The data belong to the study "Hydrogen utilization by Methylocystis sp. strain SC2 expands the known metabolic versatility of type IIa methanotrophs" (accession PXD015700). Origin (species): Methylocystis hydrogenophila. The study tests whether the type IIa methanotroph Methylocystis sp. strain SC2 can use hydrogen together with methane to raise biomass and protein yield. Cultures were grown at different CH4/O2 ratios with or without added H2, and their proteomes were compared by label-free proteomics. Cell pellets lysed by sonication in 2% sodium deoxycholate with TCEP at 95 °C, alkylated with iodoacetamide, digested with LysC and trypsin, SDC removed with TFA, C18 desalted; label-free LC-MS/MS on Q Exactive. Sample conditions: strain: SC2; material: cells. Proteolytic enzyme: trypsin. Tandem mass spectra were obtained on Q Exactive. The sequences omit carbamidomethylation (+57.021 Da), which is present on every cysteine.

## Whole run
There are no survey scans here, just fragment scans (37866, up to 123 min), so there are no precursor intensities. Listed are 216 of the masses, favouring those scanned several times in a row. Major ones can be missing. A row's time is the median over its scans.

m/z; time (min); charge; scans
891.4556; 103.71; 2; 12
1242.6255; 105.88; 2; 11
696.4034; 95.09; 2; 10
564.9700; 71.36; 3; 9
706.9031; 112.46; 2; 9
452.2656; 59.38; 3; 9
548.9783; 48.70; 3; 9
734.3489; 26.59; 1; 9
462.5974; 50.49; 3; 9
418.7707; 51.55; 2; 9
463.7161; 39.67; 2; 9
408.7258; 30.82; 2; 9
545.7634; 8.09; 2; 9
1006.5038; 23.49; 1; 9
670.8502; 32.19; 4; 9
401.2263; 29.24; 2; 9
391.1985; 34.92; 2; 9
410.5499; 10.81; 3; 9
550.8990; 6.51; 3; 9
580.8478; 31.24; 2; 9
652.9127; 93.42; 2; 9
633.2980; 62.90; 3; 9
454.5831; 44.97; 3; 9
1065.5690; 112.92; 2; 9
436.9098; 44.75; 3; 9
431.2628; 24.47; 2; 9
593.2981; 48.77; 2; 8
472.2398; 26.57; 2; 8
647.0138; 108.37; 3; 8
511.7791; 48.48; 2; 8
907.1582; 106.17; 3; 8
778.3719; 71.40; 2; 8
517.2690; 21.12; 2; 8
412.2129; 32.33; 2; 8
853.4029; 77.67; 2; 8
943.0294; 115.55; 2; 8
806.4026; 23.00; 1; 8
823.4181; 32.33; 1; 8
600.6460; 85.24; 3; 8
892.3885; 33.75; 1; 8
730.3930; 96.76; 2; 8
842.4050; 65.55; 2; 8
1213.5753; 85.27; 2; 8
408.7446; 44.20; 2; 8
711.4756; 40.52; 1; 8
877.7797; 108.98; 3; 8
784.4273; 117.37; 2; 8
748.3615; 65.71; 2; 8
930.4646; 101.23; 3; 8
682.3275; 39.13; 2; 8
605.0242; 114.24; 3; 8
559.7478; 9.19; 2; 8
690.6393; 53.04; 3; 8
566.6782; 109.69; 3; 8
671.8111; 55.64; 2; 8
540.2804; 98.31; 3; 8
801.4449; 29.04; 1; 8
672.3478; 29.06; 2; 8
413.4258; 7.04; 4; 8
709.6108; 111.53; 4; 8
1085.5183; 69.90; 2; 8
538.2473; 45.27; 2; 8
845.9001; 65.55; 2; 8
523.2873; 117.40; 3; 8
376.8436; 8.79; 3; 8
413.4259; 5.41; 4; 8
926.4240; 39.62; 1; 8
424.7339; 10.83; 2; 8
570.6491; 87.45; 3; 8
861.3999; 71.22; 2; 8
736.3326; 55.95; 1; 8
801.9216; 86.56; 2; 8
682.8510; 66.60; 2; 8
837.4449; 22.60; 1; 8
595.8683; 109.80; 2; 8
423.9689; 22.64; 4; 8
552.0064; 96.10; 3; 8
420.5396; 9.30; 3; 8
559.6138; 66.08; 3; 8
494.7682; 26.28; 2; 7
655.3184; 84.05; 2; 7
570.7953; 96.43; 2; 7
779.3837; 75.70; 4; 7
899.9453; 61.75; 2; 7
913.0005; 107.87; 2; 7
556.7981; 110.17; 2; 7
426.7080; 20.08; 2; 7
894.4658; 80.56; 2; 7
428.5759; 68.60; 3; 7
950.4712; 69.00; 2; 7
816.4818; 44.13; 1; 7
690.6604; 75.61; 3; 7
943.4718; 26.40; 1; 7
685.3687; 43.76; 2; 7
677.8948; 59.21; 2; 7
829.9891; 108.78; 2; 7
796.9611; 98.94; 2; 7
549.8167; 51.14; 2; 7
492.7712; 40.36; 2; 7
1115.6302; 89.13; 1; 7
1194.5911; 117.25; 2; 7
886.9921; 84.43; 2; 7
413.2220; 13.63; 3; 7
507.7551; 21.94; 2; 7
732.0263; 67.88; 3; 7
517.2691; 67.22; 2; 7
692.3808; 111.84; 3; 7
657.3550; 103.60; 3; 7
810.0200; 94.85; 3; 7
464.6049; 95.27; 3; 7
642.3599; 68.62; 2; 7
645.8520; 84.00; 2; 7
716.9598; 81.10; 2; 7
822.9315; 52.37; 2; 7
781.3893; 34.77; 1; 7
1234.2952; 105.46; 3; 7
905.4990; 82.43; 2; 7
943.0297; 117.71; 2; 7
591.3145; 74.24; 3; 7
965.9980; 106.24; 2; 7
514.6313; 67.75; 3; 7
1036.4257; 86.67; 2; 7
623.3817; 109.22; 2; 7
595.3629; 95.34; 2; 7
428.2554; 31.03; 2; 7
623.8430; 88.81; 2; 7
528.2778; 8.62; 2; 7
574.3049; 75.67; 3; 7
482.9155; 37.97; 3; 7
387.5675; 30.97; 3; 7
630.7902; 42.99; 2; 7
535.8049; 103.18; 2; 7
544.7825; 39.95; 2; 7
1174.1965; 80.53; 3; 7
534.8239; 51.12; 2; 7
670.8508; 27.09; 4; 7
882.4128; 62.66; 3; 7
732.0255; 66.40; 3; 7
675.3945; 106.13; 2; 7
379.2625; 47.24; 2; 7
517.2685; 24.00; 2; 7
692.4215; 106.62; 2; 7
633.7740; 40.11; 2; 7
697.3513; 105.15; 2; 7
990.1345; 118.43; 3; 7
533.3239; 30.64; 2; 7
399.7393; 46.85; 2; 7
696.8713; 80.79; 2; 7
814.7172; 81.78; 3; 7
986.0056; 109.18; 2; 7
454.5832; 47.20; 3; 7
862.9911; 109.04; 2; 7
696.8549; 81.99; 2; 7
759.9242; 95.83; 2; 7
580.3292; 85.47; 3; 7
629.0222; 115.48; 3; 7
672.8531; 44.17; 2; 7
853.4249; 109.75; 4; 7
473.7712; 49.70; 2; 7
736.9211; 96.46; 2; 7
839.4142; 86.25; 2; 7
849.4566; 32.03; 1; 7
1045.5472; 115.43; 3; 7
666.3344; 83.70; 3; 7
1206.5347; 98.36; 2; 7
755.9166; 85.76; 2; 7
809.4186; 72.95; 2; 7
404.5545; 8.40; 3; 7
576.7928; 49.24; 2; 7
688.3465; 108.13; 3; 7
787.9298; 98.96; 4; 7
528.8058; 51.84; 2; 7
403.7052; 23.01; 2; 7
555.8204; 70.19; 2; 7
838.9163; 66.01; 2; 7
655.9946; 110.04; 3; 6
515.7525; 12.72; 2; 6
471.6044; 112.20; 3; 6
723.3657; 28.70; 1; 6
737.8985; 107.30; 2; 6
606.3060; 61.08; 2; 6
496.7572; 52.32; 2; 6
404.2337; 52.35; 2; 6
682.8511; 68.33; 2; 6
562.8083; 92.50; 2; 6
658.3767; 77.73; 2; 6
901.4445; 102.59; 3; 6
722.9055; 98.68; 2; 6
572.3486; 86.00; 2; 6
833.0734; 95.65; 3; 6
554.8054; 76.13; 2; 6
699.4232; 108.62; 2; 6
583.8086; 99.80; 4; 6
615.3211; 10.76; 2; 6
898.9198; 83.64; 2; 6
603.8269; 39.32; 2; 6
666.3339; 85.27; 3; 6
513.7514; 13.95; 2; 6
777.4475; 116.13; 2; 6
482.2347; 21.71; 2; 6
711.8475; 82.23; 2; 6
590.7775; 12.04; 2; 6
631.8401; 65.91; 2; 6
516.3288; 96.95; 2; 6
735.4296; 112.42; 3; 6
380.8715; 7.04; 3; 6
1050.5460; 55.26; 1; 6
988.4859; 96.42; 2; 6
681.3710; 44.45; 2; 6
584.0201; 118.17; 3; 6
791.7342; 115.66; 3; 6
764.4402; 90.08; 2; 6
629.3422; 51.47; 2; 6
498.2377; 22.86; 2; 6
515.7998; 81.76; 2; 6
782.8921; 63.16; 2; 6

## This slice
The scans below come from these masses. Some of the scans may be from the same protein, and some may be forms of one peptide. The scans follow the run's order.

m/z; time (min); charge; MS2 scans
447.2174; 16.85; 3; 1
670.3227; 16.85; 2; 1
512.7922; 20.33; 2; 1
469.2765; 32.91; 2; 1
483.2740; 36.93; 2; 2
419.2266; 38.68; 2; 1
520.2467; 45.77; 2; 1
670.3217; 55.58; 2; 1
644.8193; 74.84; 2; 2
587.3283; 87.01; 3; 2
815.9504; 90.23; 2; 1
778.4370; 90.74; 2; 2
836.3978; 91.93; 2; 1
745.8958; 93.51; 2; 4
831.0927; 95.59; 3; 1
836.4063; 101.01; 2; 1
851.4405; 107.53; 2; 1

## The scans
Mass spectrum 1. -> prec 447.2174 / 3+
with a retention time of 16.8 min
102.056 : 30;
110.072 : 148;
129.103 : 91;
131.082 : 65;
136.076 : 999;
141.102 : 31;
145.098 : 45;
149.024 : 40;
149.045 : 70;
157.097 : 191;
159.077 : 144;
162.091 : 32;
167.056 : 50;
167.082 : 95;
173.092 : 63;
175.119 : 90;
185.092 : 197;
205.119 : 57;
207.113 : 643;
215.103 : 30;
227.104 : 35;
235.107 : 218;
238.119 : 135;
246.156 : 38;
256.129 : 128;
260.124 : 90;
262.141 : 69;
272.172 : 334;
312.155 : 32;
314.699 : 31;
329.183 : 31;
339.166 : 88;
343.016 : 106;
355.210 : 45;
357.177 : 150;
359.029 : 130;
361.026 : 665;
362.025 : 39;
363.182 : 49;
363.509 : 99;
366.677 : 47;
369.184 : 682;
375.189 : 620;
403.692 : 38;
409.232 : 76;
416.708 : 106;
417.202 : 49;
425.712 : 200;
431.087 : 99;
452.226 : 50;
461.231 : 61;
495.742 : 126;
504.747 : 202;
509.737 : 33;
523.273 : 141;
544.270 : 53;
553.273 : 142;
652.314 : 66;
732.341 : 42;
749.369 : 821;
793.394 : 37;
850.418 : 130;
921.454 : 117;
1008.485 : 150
Fragment matches:
y1+ +R	175.119
y2+ +P	272.172
y3+ +H	409.232
y3++	205.119
y4+ +N	523.273
y4++	262.141
y5+ +E	652.314
y6+ +P	749.369
y6++	375.189
y9+ +TAS	1008.485
y9++	504.747
y10++ +P	553.273
y10+++	369.184
b2+ +YA	235.107
y6-NH3+	732.341
y6-NH3++	366.677
y9-H2O++	495.742
y10-H2O++	544.270
a2+	207.113
internal AS-CO	131.082
internal TA-CO	145.098
internal SP-CO	157.097
internal AS	159.077
internal SP-H2O	167.082
internal TA	173.092
internal SP	185.092
internal PE	227.104
internal ASP-H2O	238.119
internal ASP	256.129
internal TAS	260.124
internal PTAS	357.177
E immonium	102.056
H immonium	110.072
Y immonium	136.076
Sequence: YAPTASPENHPR
Estimated probability: 0.99

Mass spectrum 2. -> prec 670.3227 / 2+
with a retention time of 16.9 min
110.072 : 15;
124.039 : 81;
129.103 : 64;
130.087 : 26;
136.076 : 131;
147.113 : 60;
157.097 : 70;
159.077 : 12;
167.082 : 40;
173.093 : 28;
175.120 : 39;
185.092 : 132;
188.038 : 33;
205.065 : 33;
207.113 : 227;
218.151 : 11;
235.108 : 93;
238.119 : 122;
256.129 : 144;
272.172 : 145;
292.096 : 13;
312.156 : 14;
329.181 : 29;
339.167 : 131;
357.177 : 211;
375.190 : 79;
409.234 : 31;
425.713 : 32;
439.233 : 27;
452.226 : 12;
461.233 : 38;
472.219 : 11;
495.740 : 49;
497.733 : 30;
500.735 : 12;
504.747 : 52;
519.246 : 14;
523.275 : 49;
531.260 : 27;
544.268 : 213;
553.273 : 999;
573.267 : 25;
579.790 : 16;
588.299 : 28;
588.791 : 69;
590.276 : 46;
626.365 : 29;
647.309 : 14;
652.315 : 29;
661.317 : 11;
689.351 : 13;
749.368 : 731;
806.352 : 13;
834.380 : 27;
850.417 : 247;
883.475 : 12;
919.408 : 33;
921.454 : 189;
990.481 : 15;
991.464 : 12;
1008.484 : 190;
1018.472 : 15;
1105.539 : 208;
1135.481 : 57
Same neutral mass as scan 1, at another charge and at about the same time. Recurring here: scan 1's y3+, y4+, y5+, y6+, y6++, y9+, y9++ and y10++.
Fragment matches:
y1+ +R	175.120
y2+ +P	272.172
y3+ +H	409.234
y4+ +N	523.275
y5+ +E	652.315
y6+ +P	749.368
y6++	375.190
y9+ +TAS	1008.484
y9++	504.747
y10+ +P	1105.539
y10++	553.273
y11++ +A	588.791
b2+ +YA	235.108
y9-H2O+	990.481
y9-NH3+	991.464
y9-H2O++	495.740
y10-H2O++	544.268
y11-H2O++	579.790
b6-H2O+	573.267
a2+	207.113
precursor-H2O++	661.317
internal SP-CO	157.097
internal AS	159.077
internal SP-H2O	167.082
internal TA	173.093
internal SP	185.092
internal ASP-H2O	238.119
internal ASP	256.129
internal PTAS	357.177
H immonium	110.072
Y immonium	136.076
Sequence: YAPTASPENHPR
Estimated probability: 0.99
Apparently also in the isolation window: GM[Oxidation]SEDDVAADDAK, charge 2, m/z 670.27; its peaks: y1+ 147.113, b2+ 205.065, y2+ 218.151, b3+ 292.096, y6+ 590.276, y7+ 689.351, y11+ 1135.481

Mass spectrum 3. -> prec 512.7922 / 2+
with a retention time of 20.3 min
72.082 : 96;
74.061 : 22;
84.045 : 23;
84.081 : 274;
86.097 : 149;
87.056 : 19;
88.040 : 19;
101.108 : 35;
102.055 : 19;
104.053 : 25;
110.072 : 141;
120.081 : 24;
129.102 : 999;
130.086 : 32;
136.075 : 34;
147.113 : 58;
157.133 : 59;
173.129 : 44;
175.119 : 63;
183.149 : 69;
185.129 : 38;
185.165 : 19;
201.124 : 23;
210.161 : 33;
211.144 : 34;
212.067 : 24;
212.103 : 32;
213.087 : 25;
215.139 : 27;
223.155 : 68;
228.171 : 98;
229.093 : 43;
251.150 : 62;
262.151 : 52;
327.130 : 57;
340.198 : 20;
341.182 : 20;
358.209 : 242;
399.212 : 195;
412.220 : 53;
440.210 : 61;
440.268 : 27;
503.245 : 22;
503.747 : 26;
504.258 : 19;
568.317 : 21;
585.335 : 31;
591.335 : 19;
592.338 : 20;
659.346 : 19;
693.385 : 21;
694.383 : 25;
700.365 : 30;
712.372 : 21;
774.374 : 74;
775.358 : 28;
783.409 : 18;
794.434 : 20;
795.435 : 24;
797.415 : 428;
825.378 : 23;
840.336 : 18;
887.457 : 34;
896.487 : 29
Fragment matches:
y1+ +K	147.113
y3+ +PN	358.209
y5+ +NI	585.335
y6+ +D	700.365
y7+ +P	797.415
y7++	399.212
y8+ +V	896.487
b2+ +KV	228.171
y1-H2O+	129.102
y1-NH3+	130.086
y3-H2O+	340.198
y3-NH3+	341.182
b2-H2O+	210.161
b2-NH3+	211.144
a1+	101.108
internal PDN	327.130
V immonium	72.082
K-NH3 immonium	84.081
L/I immonium	86.097
N immonium	87.056
D immonium	88.040
Sequence: KVPDNIPNK
Estimated probability: 0.99

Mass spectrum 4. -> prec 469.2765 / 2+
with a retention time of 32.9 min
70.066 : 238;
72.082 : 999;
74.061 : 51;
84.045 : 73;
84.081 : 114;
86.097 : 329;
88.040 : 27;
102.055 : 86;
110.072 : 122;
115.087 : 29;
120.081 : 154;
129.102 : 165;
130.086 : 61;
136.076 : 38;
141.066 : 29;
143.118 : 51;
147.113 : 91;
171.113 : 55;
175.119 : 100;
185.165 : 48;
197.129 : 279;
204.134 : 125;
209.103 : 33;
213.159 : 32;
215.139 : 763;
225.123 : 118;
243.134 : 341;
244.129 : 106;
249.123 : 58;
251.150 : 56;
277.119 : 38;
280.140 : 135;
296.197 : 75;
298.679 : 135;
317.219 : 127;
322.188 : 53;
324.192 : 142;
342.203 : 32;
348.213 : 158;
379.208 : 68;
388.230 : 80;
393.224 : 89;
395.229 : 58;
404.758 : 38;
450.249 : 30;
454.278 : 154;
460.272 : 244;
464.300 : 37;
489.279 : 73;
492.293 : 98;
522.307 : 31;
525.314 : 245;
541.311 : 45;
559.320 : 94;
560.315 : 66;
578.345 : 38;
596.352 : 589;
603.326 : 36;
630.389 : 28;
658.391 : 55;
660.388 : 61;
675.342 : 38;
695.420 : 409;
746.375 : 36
Fragment matches:
y1+ +K	147.113
y2+ +G	204.134
y3+ +L	317.219
y4+ +H	454.278
y5+ +A	525.314
y6+ +A	596.352
y6++	298.679
y7+ +V	695.420
y7++	348.213
y8++ +L	404.758
b2+ +EL	243.134
b3+ +V	342.203
y1-H2O+	129.102
y1-NH3+	130.086
b2-H2O+	225.123
b3-H2O+	324.192
b4-H2O+	395.229
b6-H2O+	603.326
a1+	102.055
a2+	215.139
precursor-H2O++	460.272
internal VA-CO	143.118
internal VA	171.113
internal LV-CO	185.165
internal AH	209.103
internal LV	213.159
internal HL	251.150
internal AAH	280.140
internal AHL	322.188
internal VAAH	379.208
internal AAHL	393.224
V immonium	72.082
E-H2O immonium	84.045
K-NH3 immonium	84.081
L/I immonium	86.097
H immonium	110.072
Sequence: ELVAAHLGK
Estimated probability: 0.99

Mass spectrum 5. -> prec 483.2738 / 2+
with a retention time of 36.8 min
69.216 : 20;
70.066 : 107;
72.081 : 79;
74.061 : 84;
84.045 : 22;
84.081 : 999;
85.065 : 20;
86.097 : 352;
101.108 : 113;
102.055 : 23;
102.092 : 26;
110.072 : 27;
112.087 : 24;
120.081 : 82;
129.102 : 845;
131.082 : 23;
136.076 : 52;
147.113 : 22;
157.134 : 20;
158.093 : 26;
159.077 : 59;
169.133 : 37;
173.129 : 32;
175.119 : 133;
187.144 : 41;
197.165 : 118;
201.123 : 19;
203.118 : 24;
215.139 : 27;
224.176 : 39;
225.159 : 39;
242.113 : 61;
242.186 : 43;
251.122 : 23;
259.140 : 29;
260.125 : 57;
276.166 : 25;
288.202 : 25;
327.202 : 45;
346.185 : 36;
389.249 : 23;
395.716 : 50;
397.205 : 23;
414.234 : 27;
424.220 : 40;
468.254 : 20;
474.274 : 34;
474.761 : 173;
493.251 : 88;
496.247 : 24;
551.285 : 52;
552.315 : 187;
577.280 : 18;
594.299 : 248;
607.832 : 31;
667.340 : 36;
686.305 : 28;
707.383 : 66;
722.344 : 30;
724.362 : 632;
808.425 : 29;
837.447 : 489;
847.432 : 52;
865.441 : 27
Fragment matches:
y1+ +R	175.119
y2+ +T	276.166
y3+ +L	389.249
y4+ +Y	552.315
y5+ +D	667.340
y6+ +G	724.362
y7+ +L	837.447
b2+ +KL	242.186
b4+ +GD	414.234
y1-NH3+	158.093
y2-NH3+	259.140
b2-H2O+	224.176
b2-NH3+	225.159
b4-NH3+	397.205
a1+	101.108
precursor-NH3++	474.761
T immonium	74.061
K-NH3 immonium	84.081
L/I immonium	86.097
R-NH3 immonium	112.087
Y immonium	136.076
Sequence: KLGDYLTR
Estimated probability: 0.99
Apparently also in the isolation window: TGTITFGNR, charge 2, m/z 483.75; its peaks: b2+ 159.077, b3+ 260.125, y3+ 346.185, y4+ 493.251, y5+ 594.299, y6+ 707.383, y7+ 808.425

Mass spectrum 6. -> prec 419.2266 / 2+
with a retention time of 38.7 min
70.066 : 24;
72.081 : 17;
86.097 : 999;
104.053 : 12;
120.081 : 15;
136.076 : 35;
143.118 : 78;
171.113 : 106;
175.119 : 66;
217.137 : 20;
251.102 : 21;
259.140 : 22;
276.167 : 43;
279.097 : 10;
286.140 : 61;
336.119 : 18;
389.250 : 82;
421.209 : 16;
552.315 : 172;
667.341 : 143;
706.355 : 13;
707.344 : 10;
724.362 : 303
Compared with scan 5, the neutral mass is about 128.09 Da lighter. The peaks in common include scan 5's y1+, y2+, y3+, y4+, y5+ and y6+. Moved by the same mass: that scan's b4+ to 286.140 (b3+ here).
Fragment matches:
y1+ +R	175.119
y2+ +T	276.167
y3+ +L	389.250
y4+ +Y	552.315
y5+ +D	667.341
y6+ +G	724.362
b2+ +LG	171.113
b3+ +D	286.140
y2-NH3+	259.140
y6-H2O+	706.355
a2+	143.118
internal DY-CO	251.102
internal DY	279.097
internal GDY	336.119
L/I immonium	86.097
Y immonium	136.076
Sequence: LGDYLTR
Estimated probability: 0.99

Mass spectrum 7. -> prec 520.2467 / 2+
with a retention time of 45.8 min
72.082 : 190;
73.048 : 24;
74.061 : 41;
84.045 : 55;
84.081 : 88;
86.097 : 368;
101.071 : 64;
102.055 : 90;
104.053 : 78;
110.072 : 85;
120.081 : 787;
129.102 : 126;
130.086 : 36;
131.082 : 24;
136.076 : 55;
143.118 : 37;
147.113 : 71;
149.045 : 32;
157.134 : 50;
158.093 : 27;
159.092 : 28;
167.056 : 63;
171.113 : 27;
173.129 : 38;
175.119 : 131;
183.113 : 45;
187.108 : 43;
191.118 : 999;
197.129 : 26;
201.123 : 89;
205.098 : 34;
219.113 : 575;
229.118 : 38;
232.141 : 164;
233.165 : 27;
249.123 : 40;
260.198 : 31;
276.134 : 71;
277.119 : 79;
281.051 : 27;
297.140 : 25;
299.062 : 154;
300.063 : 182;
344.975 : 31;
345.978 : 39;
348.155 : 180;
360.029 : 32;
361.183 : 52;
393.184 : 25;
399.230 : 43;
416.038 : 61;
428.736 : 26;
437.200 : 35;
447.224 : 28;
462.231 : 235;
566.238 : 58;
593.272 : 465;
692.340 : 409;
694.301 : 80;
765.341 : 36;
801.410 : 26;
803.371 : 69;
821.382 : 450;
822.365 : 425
Fragment matches:
y1+ +R	175.119
y2+ +G	232.141
y3+ +E	361.183
y4+ +T	462.231
y5+ +M	593.272
y5++	297.140
y6+ +V	692.340
y7+ +E	821.382
b2+ +AF	219.113
b3+ +E	348.155
b4+ +V	447.224
y1-NH3+	158.093
y7-H2O+	803.371
a2+	191.118
internal EV-CO	201.123
internal EV	229.118
internal FE-CO	249.123
internal FE	277.119
V immonium	72.082
T immonium	74.061
E-H2O immonium	84.045
E immonium	102.055
M immonium	104.053
F immonium	120.081
Sequence: AFEVMTEGR
Estimated probability: 0.99

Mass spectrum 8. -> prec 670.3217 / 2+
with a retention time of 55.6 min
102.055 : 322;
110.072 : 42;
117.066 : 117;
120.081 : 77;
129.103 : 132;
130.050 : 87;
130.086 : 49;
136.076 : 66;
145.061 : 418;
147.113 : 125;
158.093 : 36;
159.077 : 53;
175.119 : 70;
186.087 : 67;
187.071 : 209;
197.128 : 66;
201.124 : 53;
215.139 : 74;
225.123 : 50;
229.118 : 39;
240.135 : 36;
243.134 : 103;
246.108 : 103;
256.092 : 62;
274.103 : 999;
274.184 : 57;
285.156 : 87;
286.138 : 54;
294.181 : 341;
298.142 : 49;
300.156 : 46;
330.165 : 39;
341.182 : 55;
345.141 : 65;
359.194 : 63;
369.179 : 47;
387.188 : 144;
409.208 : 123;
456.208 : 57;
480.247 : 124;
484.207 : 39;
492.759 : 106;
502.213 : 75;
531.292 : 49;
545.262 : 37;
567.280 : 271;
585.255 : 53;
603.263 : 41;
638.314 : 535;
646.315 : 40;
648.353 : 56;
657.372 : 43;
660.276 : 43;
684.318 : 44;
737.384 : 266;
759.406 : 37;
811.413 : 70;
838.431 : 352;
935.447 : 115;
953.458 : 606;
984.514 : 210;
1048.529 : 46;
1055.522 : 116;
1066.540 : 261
Fragment matches:
y1+ +K	147.113
y2+ +F	294.181
y3+ +D	409.208
y4+ +A	480.247
y5+ +S	567.280
y6+ +A	638.314
y7+ +V	737.384
y8+ +T	838.431
y9+ +D	953.458
y10+ +L	1066.540
b2+ +SG	145.061
b3+ +E	274.103
b4+ +L	387.188
b5+ +D	502.213
b6+ +T	603.263
y1-H2O+	129.103
y1-NH3+	130.086
y9-H2O+	935.447
y10-H2O+	1048.529
b3-H2O+	256.092
b4-H2O+	369.179
b5-H2O+	484.207
b6-H2O+	585.255
b7-H2O+	684.318
a2+	117.066
a3+	246.108
a4+	359.194
internal AS	159.077
internal GE	187.071
internal TV	201.124
internal EL-CO	215.139
internal EL-H2O	225.123
internal LD	229.118
internal EL	243.134
internal GEL	300.156
internal LDT	330.165
internal ASAD	345.141
E immonium	102.055
F immonium	120.081
Sequence: SGELDTVASADFK
Estimated probability: 0.99

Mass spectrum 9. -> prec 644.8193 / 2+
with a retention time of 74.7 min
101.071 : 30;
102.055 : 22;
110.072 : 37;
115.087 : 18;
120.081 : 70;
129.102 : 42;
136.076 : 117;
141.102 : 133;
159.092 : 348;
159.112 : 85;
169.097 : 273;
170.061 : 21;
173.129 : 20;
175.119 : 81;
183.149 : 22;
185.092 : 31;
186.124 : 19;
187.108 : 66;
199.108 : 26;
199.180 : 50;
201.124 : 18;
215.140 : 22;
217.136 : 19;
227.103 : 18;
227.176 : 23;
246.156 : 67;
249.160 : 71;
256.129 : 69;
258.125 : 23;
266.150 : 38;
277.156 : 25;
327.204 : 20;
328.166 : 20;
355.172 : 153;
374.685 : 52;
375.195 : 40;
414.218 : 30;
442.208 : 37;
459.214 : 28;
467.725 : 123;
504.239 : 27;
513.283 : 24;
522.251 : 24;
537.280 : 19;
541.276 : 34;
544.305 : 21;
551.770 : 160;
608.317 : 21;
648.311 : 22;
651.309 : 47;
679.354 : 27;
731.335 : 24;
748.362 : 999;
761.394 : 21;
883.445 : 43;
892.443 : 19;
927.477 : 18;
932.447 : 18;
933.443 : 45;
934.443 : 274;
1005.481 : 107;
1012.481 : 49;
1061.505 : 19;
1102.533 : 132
Fragment matches:
y1+ +R	175.119
y2+ +A	246.156
y3+ +E	375.195
y4+ +E	504.239
y5+ +F	651.309
y6+ +P	748.362
y6++	374.685
y7+ +W	934.443
y7++	467.725
y8+ +A	1005.481
y9+ +P	1102.533
y9++	551.770
b2+ +VS	187.108
b5+ +PAW	541.276
y6-NH3+	731.335
y7-NH3++	459.214
b2-H2O+	169.097
b3-H2O+	266.150
a2+	159.112
a5+	513.283
internal SP	185.092
internal SPA	256.129
internal AW	258.125
internal SPAW	442.208
E immonium	102.055
F immonium	120.081
W immonium	159.092
Sequence: VSPAWPFEEAR
Estimated probability: 0.99

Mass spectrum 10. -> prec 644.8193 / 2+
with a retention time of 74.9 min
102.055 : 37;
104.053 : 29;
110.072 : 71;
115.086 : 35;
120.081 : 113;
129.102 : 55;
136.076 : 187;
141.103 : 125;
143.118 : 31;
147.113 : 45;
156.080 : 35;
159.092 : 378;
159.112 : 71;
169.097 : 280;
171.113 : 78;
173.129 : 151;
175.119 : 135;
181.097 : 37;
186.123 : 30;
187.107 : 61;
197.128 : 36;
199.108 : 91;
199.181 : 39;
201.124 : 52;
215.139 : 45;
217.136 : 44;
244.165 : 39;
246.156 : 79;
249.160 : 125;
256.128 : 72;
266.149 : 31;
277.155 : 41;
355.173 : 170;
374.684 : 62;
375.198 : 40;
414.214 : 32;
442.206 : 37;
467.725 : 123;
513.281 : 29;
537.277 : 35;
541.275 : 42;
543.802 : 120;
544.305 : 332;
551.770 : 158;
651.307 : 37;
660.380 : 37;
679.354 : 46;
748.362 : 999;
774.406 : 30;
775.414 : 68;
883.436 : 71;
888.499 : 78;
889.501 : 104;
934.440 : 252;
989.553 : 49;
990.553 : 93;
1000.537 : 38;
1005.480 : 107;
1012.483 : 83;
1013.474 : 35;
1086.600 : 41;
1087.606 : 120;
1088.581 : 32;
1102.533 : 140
The same precursor as scan 9 and at about the same time. Recurring here: scan 9's y5+, y6+, y6++, y7+, y7++, y8+, y9+ and y9++.
Fragment matches:
y1+ +R	175.119
y2+ +A	246.156
y3+ +E	375.198
y5+ +FE	651.307
y6+ +P	748.362
y6++	374.684
y7+ +W	934.440
y7++	467.725
y8+ +A	1005.480
y9+ +P	1102.533
y9++	551.770
b2+ +VS	187.107
b5+ +PAW	541.275
b2-H2O+	169.097
b3-H2O+	266.149
a2+	159.112
a5+	513.281
internal SPA	256.128
internal SPAW	442.206
E immonium	102.055
F immonium	120.081
W immonium	159.092
Sequence: VSPAWPFEEAR
Estimated probability: 0.99

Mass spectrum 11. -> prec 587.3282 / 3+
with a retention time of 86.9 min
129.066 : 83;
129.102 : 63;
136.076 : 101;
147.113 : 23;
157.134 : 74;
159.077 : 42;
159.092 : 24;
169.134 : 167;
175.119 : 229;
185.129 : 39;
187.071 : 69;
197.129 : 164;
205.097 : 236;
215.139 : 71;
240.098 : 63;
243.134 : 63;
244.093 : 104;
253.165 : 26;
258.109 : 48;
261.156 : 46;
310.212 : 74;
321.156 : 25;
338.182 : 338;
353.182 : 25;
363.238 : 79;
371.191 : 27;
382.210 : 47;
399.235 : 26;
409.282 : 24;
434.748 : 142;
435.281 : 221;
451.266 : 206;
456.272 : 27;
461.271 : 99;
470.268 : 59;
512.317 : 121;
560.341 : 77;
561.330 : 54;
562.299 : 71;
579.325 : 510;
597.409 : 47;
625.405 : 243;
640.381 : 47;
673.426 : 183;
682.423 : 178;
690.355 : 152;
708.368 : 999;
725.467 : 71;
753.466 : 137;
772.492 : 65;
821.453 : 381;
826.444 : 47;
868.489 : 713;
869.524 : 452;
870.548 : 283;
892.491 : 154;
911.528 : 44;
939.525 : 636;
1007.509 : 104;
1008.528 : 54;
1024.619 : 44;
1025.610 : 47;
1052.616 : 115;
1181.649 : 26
Fragment matches:
y1+ +R	175.119
y2+ +Y	338.182
y3+ +L	451.266
y4+ +Q	579.325
y5+ +E	708.368
y6+ +L	821.453
y7+ +A	892.491
y8+ +D	1007.509
b3+ +LRE	399.235
b4+ +L	512.317
b5+ +L	625.405
b6+ +G	682.423
b7+ +A	753.466
b8+ +D	868.489
b8++	434.748
b9+ +A	939.525
b9++	470.268
b10+ +L	1052.616
b11+ +E	1181.649
y2-NH3+	321.156
y4-NH3+	562.299
y5-H2O+	690.355
b2-NH3+	253.165
b3-NH3+	382.210
a5+	597.409
a7+	725.467
a9+	911.528
a10+	1024.619
internal GA	129.066
internal AL-CO	157.134
internal AD-CO	159.077
internal AL	185.129
internal AD	187.071
internal EL-CO	215.139
internal EQ-H2O	240.098
internal EL	243.134
internal GAD	244.093
internal EQ	258.109
internal LEQ-H2O	353.182
internal LEQ	371.191
Y immonium	136.076
Sequence: LRELLGADALEQLYR
Estimated probability: 0.99

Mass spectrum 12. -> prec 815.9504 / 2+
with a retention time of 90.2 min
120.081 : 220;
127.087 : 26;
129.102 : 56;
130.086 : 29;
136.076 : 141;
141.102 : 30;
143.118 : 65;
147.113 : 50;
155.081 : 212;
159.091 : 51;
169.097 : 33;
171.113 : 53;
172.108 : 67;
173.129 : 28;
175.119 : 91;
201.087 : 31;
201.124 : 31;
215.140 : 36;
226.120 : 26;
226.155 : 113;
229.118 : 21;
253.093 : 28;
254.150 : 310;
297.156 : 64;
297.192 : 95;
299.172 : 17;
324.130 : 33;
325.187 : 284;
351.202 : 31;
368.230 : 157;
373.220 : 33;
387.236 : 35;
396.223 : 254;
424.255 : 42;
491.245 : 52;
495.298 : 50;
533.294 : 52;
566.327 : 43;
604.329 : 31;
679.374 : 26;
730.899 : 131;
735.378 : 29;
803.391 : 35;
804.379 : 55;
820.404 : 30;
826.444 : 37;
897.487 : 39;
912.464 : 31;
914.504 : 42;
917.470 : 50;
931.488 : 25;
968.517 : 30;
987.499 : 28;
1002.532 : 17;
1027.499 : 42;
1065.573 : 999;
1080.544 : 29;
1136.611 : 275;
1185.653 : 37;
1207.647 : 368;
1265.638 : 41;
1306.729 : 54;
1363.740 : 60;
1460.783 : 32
Fragment matches:
y1+ +R	175.119
y5+	679.374
y6+ +F	826.444
y7+ +A	897.487
y8+ +A	968.517
y9+ +P	1065.573
y9++	533.294
y10+ +A	1136.611
y11+ +A	1207.647
y11++	604.329
y12+ +V	1306.729
y13+ +G	1363.740
y14+ +P	1460.783
y14++	730.899
b2+ +VA	171.113
b4+ +PG	325.187
b5+ +V	424.255
b6+ +A	495.298
b7+ +A	566.327
a2+	143.118
a4+	297.192
internal PG-CO	127.087
internal AP-CO	141.102
internal PG	155.081
internal AP	169.097
internal APG	226.120
internal PGV	254.150
internal GVAA	299.172
internal PGVAA	396.223
F immonium	120.081
Y immonium	136.076
Sequence: VAPGVAAPAAFLVYER
Estimated probability: 0.99

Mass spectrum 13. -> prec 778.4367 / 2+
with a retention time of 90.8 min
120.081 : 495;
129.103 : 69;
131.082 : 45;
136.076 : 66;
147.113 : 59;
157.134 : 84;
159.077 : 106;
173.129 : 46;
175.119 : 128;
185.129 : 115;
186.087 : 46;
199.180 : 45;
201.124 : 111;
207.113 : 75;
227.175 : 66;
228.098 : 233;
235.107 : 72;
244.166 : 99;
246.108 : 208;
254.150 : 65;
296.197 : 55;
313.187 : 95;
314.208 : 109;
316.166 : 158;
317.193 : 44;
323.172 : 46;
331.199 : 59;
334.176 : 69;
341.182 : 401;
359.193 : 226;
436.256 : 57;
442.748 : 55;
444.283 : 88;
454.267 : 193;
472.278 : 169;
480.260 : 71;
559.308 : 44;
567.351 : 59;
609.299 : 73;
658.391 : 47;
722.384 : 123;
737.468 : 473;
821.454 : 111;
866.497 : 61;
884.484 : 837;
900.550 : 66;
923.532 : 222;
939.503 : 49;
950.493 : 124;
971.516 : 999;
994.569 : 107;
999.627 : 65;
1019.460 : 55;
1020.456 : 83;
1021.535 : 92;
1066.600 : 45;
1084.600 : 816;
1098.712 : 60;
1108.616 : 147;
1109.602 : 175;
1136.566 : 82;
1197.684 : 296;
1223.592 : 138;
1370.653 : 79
Fragment matches:
y1+ +R	175.119
y3+ +AA	317.193
y6+ +LVE	658.391
y8+ +PE	884.484
y8++	442.748
y9+ +S	971.516
y10+ +L	1084.600
y11+ +L	1197.684
b2+ +SA	159.077
b3+ +S	246.108
b4+ +L	359.193
b5+ +L	472.278
y10-H2O+	1066.600
b3-H2O+	228.098
b4-H2O+	341.182
b5-H2O+	454.267
b6-H2O+	567.351
a2+	131.082
a4+	331.199
a5+	444.283
internal SL-CO	173.129
internal LL-CO	199.180
internal SL	201.124
internal LL	227.175
internal SLL-H2O	296.197
internal SLL	314.208
Sequence: SASLLLSPELVEAAR
Estimated probability: 0.99
Apparently also in the isolation window: VAFTDAEVIEGFTR, charge 2, m/z 777.89; its peaks: y4+ 480.260, y5+ 609.299, y6+ 722.384, y7+ 821.454, y8+ 950.493, y9+ 1021.535, y10+ 1136.566

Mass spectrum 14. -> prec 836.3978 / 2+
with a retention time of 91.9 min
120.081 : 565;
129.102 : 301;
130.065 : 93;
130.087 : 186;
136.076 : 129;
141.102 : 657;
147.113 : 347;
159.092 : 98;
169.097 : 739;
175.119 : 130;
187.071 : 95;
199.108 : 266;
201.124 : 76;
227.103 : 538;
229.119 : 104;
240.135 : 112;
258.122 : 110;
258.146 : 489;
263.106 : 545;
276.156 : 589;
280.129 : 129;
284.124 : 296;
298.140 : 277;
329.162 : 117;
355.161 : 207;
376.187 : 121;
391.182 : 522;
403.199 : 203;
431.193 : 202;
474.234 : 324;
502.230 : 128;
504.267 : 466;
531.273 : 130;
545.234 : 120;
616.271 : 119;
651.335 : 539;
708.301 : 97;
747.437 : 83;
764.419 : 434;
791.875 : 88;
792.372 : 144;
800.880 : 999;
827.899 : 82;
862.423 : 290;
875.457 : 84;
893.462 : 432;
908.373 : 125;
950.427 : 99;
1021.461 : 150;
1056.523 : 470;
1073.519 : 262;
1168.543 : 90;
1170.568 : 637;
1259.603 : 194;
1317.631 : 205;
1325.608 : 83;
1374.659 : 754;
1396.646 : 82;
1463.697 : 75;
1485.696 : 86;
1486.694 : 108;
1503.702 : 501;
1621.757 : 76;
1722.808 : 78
Fragment matches:
y1+ +K	147.113
y2+ +E	276.156
y3+ +D	391.182
y4+ +L	504.267
y5+ +F	651.335
y6+ +L	764.419
y7+ +E	893.462
y8+ +Y	1056.523
y9+ +N	1170.568
y10+ +F	1317.631
y11+ +G	1374.659
y12+ +E	1503.702
y13++ +P	800.880
b2+ +AP	169.097
b3+ +E	298.140
b4+ +G	355.161
b5+ +F	502.230
b6+ +N	616.271
b8+ +YE	908.373
b9+ +L	1021.461
b12+ +FLD	1396.646
y1-H2O+	129.102
y1-NH3+	130.087
y2-H2O+	258.146
y7-H2O+	875.457
y12-H2O+	1485.696
y13-H2O++	791.875
y13-NH3++	792.372
b3-H2O+	280.129
a2+	141.102
a5+	474.234
internal EG	187.071
internal PE-CO	199.108
internal LD-CO	201.124
internal PE	227.103
internal LD	229.119
internal PEG	284.124
internal FLD	376.187
internal PEGF	431.193
internal PEGFN	545.234
internal PEGFNY	708.301
F immonium	120.081
Y immonium	136.076
y12-H2O+ isotope	1486.694
Sequence: APEGFNYELFLDEK
Estimated probability: 0.99

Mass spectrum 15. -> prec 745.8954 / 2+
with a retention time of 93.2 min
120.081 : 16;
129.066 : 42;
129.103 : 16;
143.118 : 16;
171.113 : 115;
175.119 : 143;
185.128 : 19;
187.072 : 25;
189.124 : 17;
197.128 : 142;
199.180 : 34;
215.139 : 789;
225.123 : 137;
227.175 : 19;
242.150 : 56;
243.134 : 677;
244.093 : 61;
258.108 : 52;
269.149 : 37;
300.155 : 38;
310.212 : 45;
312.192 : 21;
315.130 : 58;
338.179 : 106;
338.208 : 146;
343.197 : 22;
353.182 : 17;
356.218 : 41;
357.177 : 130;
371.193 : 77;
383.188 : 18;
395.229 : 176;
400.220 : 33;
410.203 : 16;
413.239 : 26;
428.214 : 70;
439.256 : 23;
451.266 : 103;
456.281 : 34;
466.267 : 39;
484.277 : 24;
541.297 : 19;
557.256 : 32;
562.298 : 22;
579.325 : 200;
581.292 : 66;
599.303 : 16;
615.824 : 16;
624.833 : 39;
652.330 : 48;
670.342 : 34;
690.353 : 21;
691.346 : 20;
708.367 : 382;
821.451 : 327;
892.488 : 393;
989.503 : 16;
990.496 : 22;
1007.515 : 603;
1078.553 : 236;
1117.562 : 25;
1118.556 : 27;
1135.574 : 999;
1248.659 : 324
Relative to scan 11, this peptide measures about 269.19 Da lighter. The peaks in common include that scan's y1+, y2+, y3+, y4+, y5+, y6+, y7+ and y8+. Moved by the same mass: that scan's b4+ to 243.134 (b2+ here), b5+ to 356.218 (b3+ here), b6+ to 413.239 (b4+ here), b7+ to 484.277 (b5+ here), b8+ to 599.303 (b6+ here).
Fragment matches:
y1+ +R	175.119
y2+ +Y	338.179
y3+ +L	451.266
y4+ +Q	579.325
y5+ +E	708.367
y6+ +L	821.451
y7+ +A	892.488
y8+ +D	1007.515
y9+ +A	1078.553
y10+ +G	1135.574
y11+ +L	1248.659
y11++	624.833
b2+ +EL	243.134
b3+ +L	356.218
b4+ +G	413.239
b5+ +A	484.277
b6+ +D	599.303
b7+ +A	670.342
y4-NH3+	562.298
y5-H2O+	690.353
y5-NH3+	691.346
y8-H2O+	989.503
y8-NH3+	990.496
y10-H2O+	1117.562
y10-NH3+	1118.556
y11-H2O++	615.824
b2-H2O+	225.123
b3-H2O+	338.208
b4-H2O+	395.229
b5-H2O+	466.267
b6-H2O+	581.292
b7-H2O+	652.330
a2+	215.139
a5+	456.281
internal GA	129.066
internal LG-CO	143.118
internal LG	171.113
internal AL	185.128
internal AD	187.072
internal LL-CO	199.180
internal LL	227.175
internal QL	242.150
internal GAD	244.093
internal EQ	258.108
internal DAL	300.155
internal GADA	315.130
internal LEQ-H2O	353.182
internal LGAD	357.177
internal LEQ	371.193
Sequence: ELLGADALEQLYR
Estimated probability: 0.99

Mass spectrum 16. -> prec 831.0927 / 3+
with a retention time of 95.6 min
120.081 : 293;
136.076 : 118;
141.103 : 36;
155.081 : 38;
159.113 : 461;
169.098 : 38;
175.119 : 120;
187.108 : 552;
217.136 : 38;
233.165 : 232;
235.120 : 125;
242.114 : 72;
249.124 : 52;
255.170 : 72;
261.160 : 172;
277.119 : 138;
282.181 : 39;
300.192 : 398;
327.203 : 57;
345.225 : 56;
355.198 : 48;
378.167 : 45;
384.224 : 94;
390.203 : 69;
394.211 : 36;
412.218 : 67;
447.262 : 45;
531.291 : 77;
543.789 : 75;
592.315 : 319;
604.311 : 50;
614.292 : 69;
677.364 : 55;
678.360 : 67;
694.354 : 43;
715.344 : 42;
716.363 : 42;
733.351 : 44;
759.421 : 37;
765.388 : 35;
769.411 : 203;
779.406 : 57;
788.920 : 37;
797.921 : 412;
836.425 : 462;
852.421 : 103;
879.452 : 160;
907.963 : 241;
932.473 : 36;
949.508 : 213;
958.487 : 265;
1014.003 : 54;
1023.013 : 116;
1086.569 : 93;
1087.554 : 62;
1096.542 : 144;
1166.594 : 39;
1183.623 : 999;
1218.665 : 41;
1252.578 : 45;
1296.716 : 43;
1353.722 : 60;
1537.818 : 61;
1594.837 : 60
Fragment matches:
y1+ +R	175.119
y3+ +VA	345.225
y5+ +GE	531.291
y6+ +F	678.360
y7+ +T	779.406
y7++	390.203
y8+ +G	836.425
y9+ +I	949.508
y10+ +H	1086.569
y10++	543.789
y11+ +P	1183.623
y11++	592.315
y12+ +L	1296.716
y13+ +G	1353.722
y13++	677.364
y15+ +PS	1537.818
y15++	769.411
y16+ +G	1594.837
y16++	797.921
y17++ +Y	879.452
y18++ +G	907.963
y19++ +T	958.487
y20++ +E	1023.013
y21++ +F	1096.542
b2+ +SV	187.108
b3+ +L	300.192
b4+ +F	447.262
y11-NH3+	1166.594
y16-H2O++	788.920
y20-H2O++	1014.003
b2-H2O+	169.098
b3-H2O+	282.181
b7-H2O+	716.363
a2+	159.113
internal GP	155.081
internal LF-CO	233.165
internal PH	235.120
internal GPS	242.114
internal TF	249.124
internal LF	261.160
internal FE	277.119
internal PSGL	355.198
internal FET	378.167
F immonium	120.081
Y immonium	136.076
Sequence: SVLFETGYGPSGLPHIGTFGEVAR
Estimated probability: 0.99

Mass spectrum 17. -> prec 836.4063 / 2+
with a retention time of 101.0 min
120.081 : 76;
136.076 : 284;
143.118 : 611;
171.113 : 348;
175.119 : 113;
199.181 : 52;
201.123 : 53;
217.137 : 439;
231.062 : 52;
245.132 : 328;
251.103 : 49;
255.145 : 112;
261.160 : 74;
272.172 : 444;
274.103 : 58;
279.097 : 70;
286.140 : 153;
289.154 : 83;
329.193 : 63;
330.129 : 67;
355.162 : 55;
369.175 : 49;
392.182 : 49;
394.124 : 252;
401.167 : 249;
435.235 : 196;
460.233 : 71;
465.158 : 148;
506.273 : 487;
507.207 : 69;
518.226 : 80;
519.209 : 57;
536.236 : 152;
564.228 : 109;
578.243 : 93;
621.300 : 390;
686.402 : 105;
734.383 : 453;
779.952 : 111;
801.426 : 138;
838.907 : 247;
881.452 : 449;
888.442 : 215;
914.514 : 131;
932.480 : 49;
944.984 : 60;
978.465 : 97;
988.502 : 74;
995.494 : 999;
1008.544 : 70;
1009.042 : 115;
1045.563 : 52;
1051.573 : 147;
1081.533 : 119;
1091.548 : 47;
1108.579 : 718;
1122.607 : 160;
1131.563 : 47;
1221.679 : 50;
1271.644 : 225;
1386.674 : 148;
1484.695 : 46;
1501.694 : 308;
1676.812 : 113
Fragment matches:
y1+ +R	175.119
y2+ +P	272.172
y3+ +Y	435.235
y4+ +A	506.273
y5+ +D	621.300
y6+ +L	734.383
y7+ +F	881.452
y8+ +N	995.494
y9+ +L	1108.579
y10+ +Y	1271.644
y11+ +D	1386.674
y12+ +D	1501.694
b2+ +AV	171.113
b3+ +D	286.140
b4+ +D	401.167
b5+ +Y	564.228
y2-NH3+	255.145
y8-NH3+	978.465
y9-NH3+	1091.548
a2+	143.118
a5+	536.236
internal DD	231.062
internal DY-CO	251.103
internal FL	261.160
internal DY	279.097
internal VDD	330.129
internal DYL	392.182
internal DDY	394.124
internal DDYL	507.207
F immonium	120.081
Y immonium	136.076
Sequence: AVDDYLNFLDAYPR
Estimated probability: 0.99

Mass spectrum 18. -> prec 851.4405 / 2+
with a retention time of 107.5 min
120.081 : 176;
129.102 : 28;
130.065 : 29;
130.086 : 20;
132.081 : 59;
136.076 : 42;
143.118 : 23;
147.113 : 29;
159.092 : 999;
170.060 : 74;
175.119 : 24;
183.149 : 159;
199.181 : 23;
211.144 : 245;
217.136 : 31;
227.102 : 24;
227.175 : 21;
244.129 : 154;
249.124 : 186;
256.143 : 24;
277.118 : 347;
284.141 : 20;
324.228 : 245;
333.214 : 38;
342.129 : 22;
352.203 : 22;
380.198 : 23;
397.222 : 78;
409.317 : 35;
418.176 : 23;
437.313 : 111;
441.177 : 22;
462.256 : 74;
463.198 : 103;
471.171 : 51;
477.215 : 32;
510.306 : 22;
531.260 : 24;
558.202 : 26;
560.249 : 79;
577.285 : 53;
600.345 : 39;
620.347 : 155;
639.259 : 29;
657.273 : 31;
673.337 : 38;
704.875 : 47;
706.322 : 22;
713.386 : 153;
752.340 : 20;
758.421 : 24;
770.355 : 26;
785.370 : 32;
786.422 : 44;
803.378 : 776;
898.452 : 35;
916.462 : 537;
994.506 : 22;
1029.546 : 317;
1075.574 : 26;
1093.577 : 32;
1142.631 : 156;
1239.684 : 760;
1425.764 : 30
Fragment matches:
y1+ +K	147.113
y3+ +SV	333.214
y4+ +E	462.256
y5+ +D	577.285
y6+ +E	706.322
y7+ +P	803.378
y8+ +L	916.462
y9+ +I	1029.546
y10+ +L	1142.631
y11+ +P	1239.684
y11++	620.347
y12+ +W	1425.764
y12++	713.386
b2+ +FE	277.118
b3+ +W	463.198
b4+ +P	560.249
b5+ +L	673.337
b6+ +I	786.422
y1-H2O+	129.102
y1-NH3+	130.086
y7-H2O+	785.370
y8-H2O+	898.452
y12-NH3++	704.875
a2+	249.124
a6+	758.421
internal PL-CO	183.149
internal LI-CO	199.181
internal PL	211.144
internal PE	227.102
internal LI	227.175
internal WP-CO	256.143
internal WP	284.141
internal PLI	324.228
internal PED	342.129
internal WPL	397.222
internal PLIL	437.313
internal PEDE	471.171
internal WPLI	510.306
internal PEDES	558.202
internal PEDESV	657.273
F immonium	120.081
W immonium	159.092
Sequence: FEWPLILPEDESVK
Estimated probability: 0.99

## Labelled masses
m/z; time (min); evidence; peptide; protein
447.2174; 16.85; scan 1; YAPTASPENHPR; lysS
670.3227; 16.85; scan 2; YAPTASPENHPR; lysS
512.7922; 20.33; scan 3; KVPDNIPNK; lysS
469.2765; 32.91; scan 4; ELVAAHLGK; lysS
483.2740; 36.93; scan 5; KLGDYLTR; Uncharacterized protein (A0ABX6ECF8)
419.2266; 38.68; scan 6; LGDYLTR; Uncharacterized protein (A0ABX6ECF8)
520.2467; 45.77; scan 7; AFEVMTEGR; a variant or close relative of lysS
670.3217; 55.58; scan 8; SGELDTVASADFK; Glycerol-3-phosphate dehydrogenase (A0ABX6ELZ6)
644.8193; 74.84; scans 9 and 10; VSPAWPFEEAR; a variant or close relative of lysS
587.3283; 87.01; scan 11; LRELLGADALEQLYR; Methane monooxygenase/ammonia monooxygenase subunit C (A0A3G8M5W4)
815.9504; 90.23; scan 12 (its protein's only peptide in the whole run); VAPGVAAPAAFLVYER; Anti-sigma factor (A0A3G8M9P1) (rests on one peptide)
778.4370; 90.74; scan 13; SASLLLSPELVEAAR; a variant or close relative of lysS
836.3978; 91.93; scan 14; APEGFNYELFLDEK; lysS
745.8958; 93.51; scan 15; ELLGADALEQLYR; Methane monooxygenase/ammonia monooxygenase subunit C (A0A3G8M5W4)
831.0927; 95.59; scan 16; SVLFETGYGPSGLPHIGTFGEVAR; lysS
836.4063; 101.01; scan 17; AVDDYLNFLDAYPR; lysS
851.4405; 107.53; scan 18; FEWPLILPEDESVK; Glycerol-3-phosphate dehydrogenase (A0ABX6ELZ6)

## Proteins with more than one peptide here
- Scans 1, 2, 3, 4, 7, 9, 10, 13, 14, 16 and 17: 9 peptides of Lysine--tRNA ligase (lysS, A0A9W6LQF1, Methylocystis echinoides) or of its close relatives.
- Scans 5 and 6: 2 peptides of Uncharacterized protein (F7D13_00455, A0ABX6ECF8, Methylocystis rosea). These scans cover residues 14-21 of its 142 residues.
- Scans 8 and 18: 2 peptides of Glycerol-3-phosphate dehydrogenase (F7D13_15795, A0ABX6ELZ6, Methylocystis rosea). These scans cover residues 63-75 and 287-300 of its 448 residues.
- Scans 11 and 15: 2 peptides of Methane monooxygenase/ammonia monooxygenase subunit C (EHO51_09665, A0A3G8M5W4, Methylocystis rosea). These scans cover residues 242-256 of its 257 residues.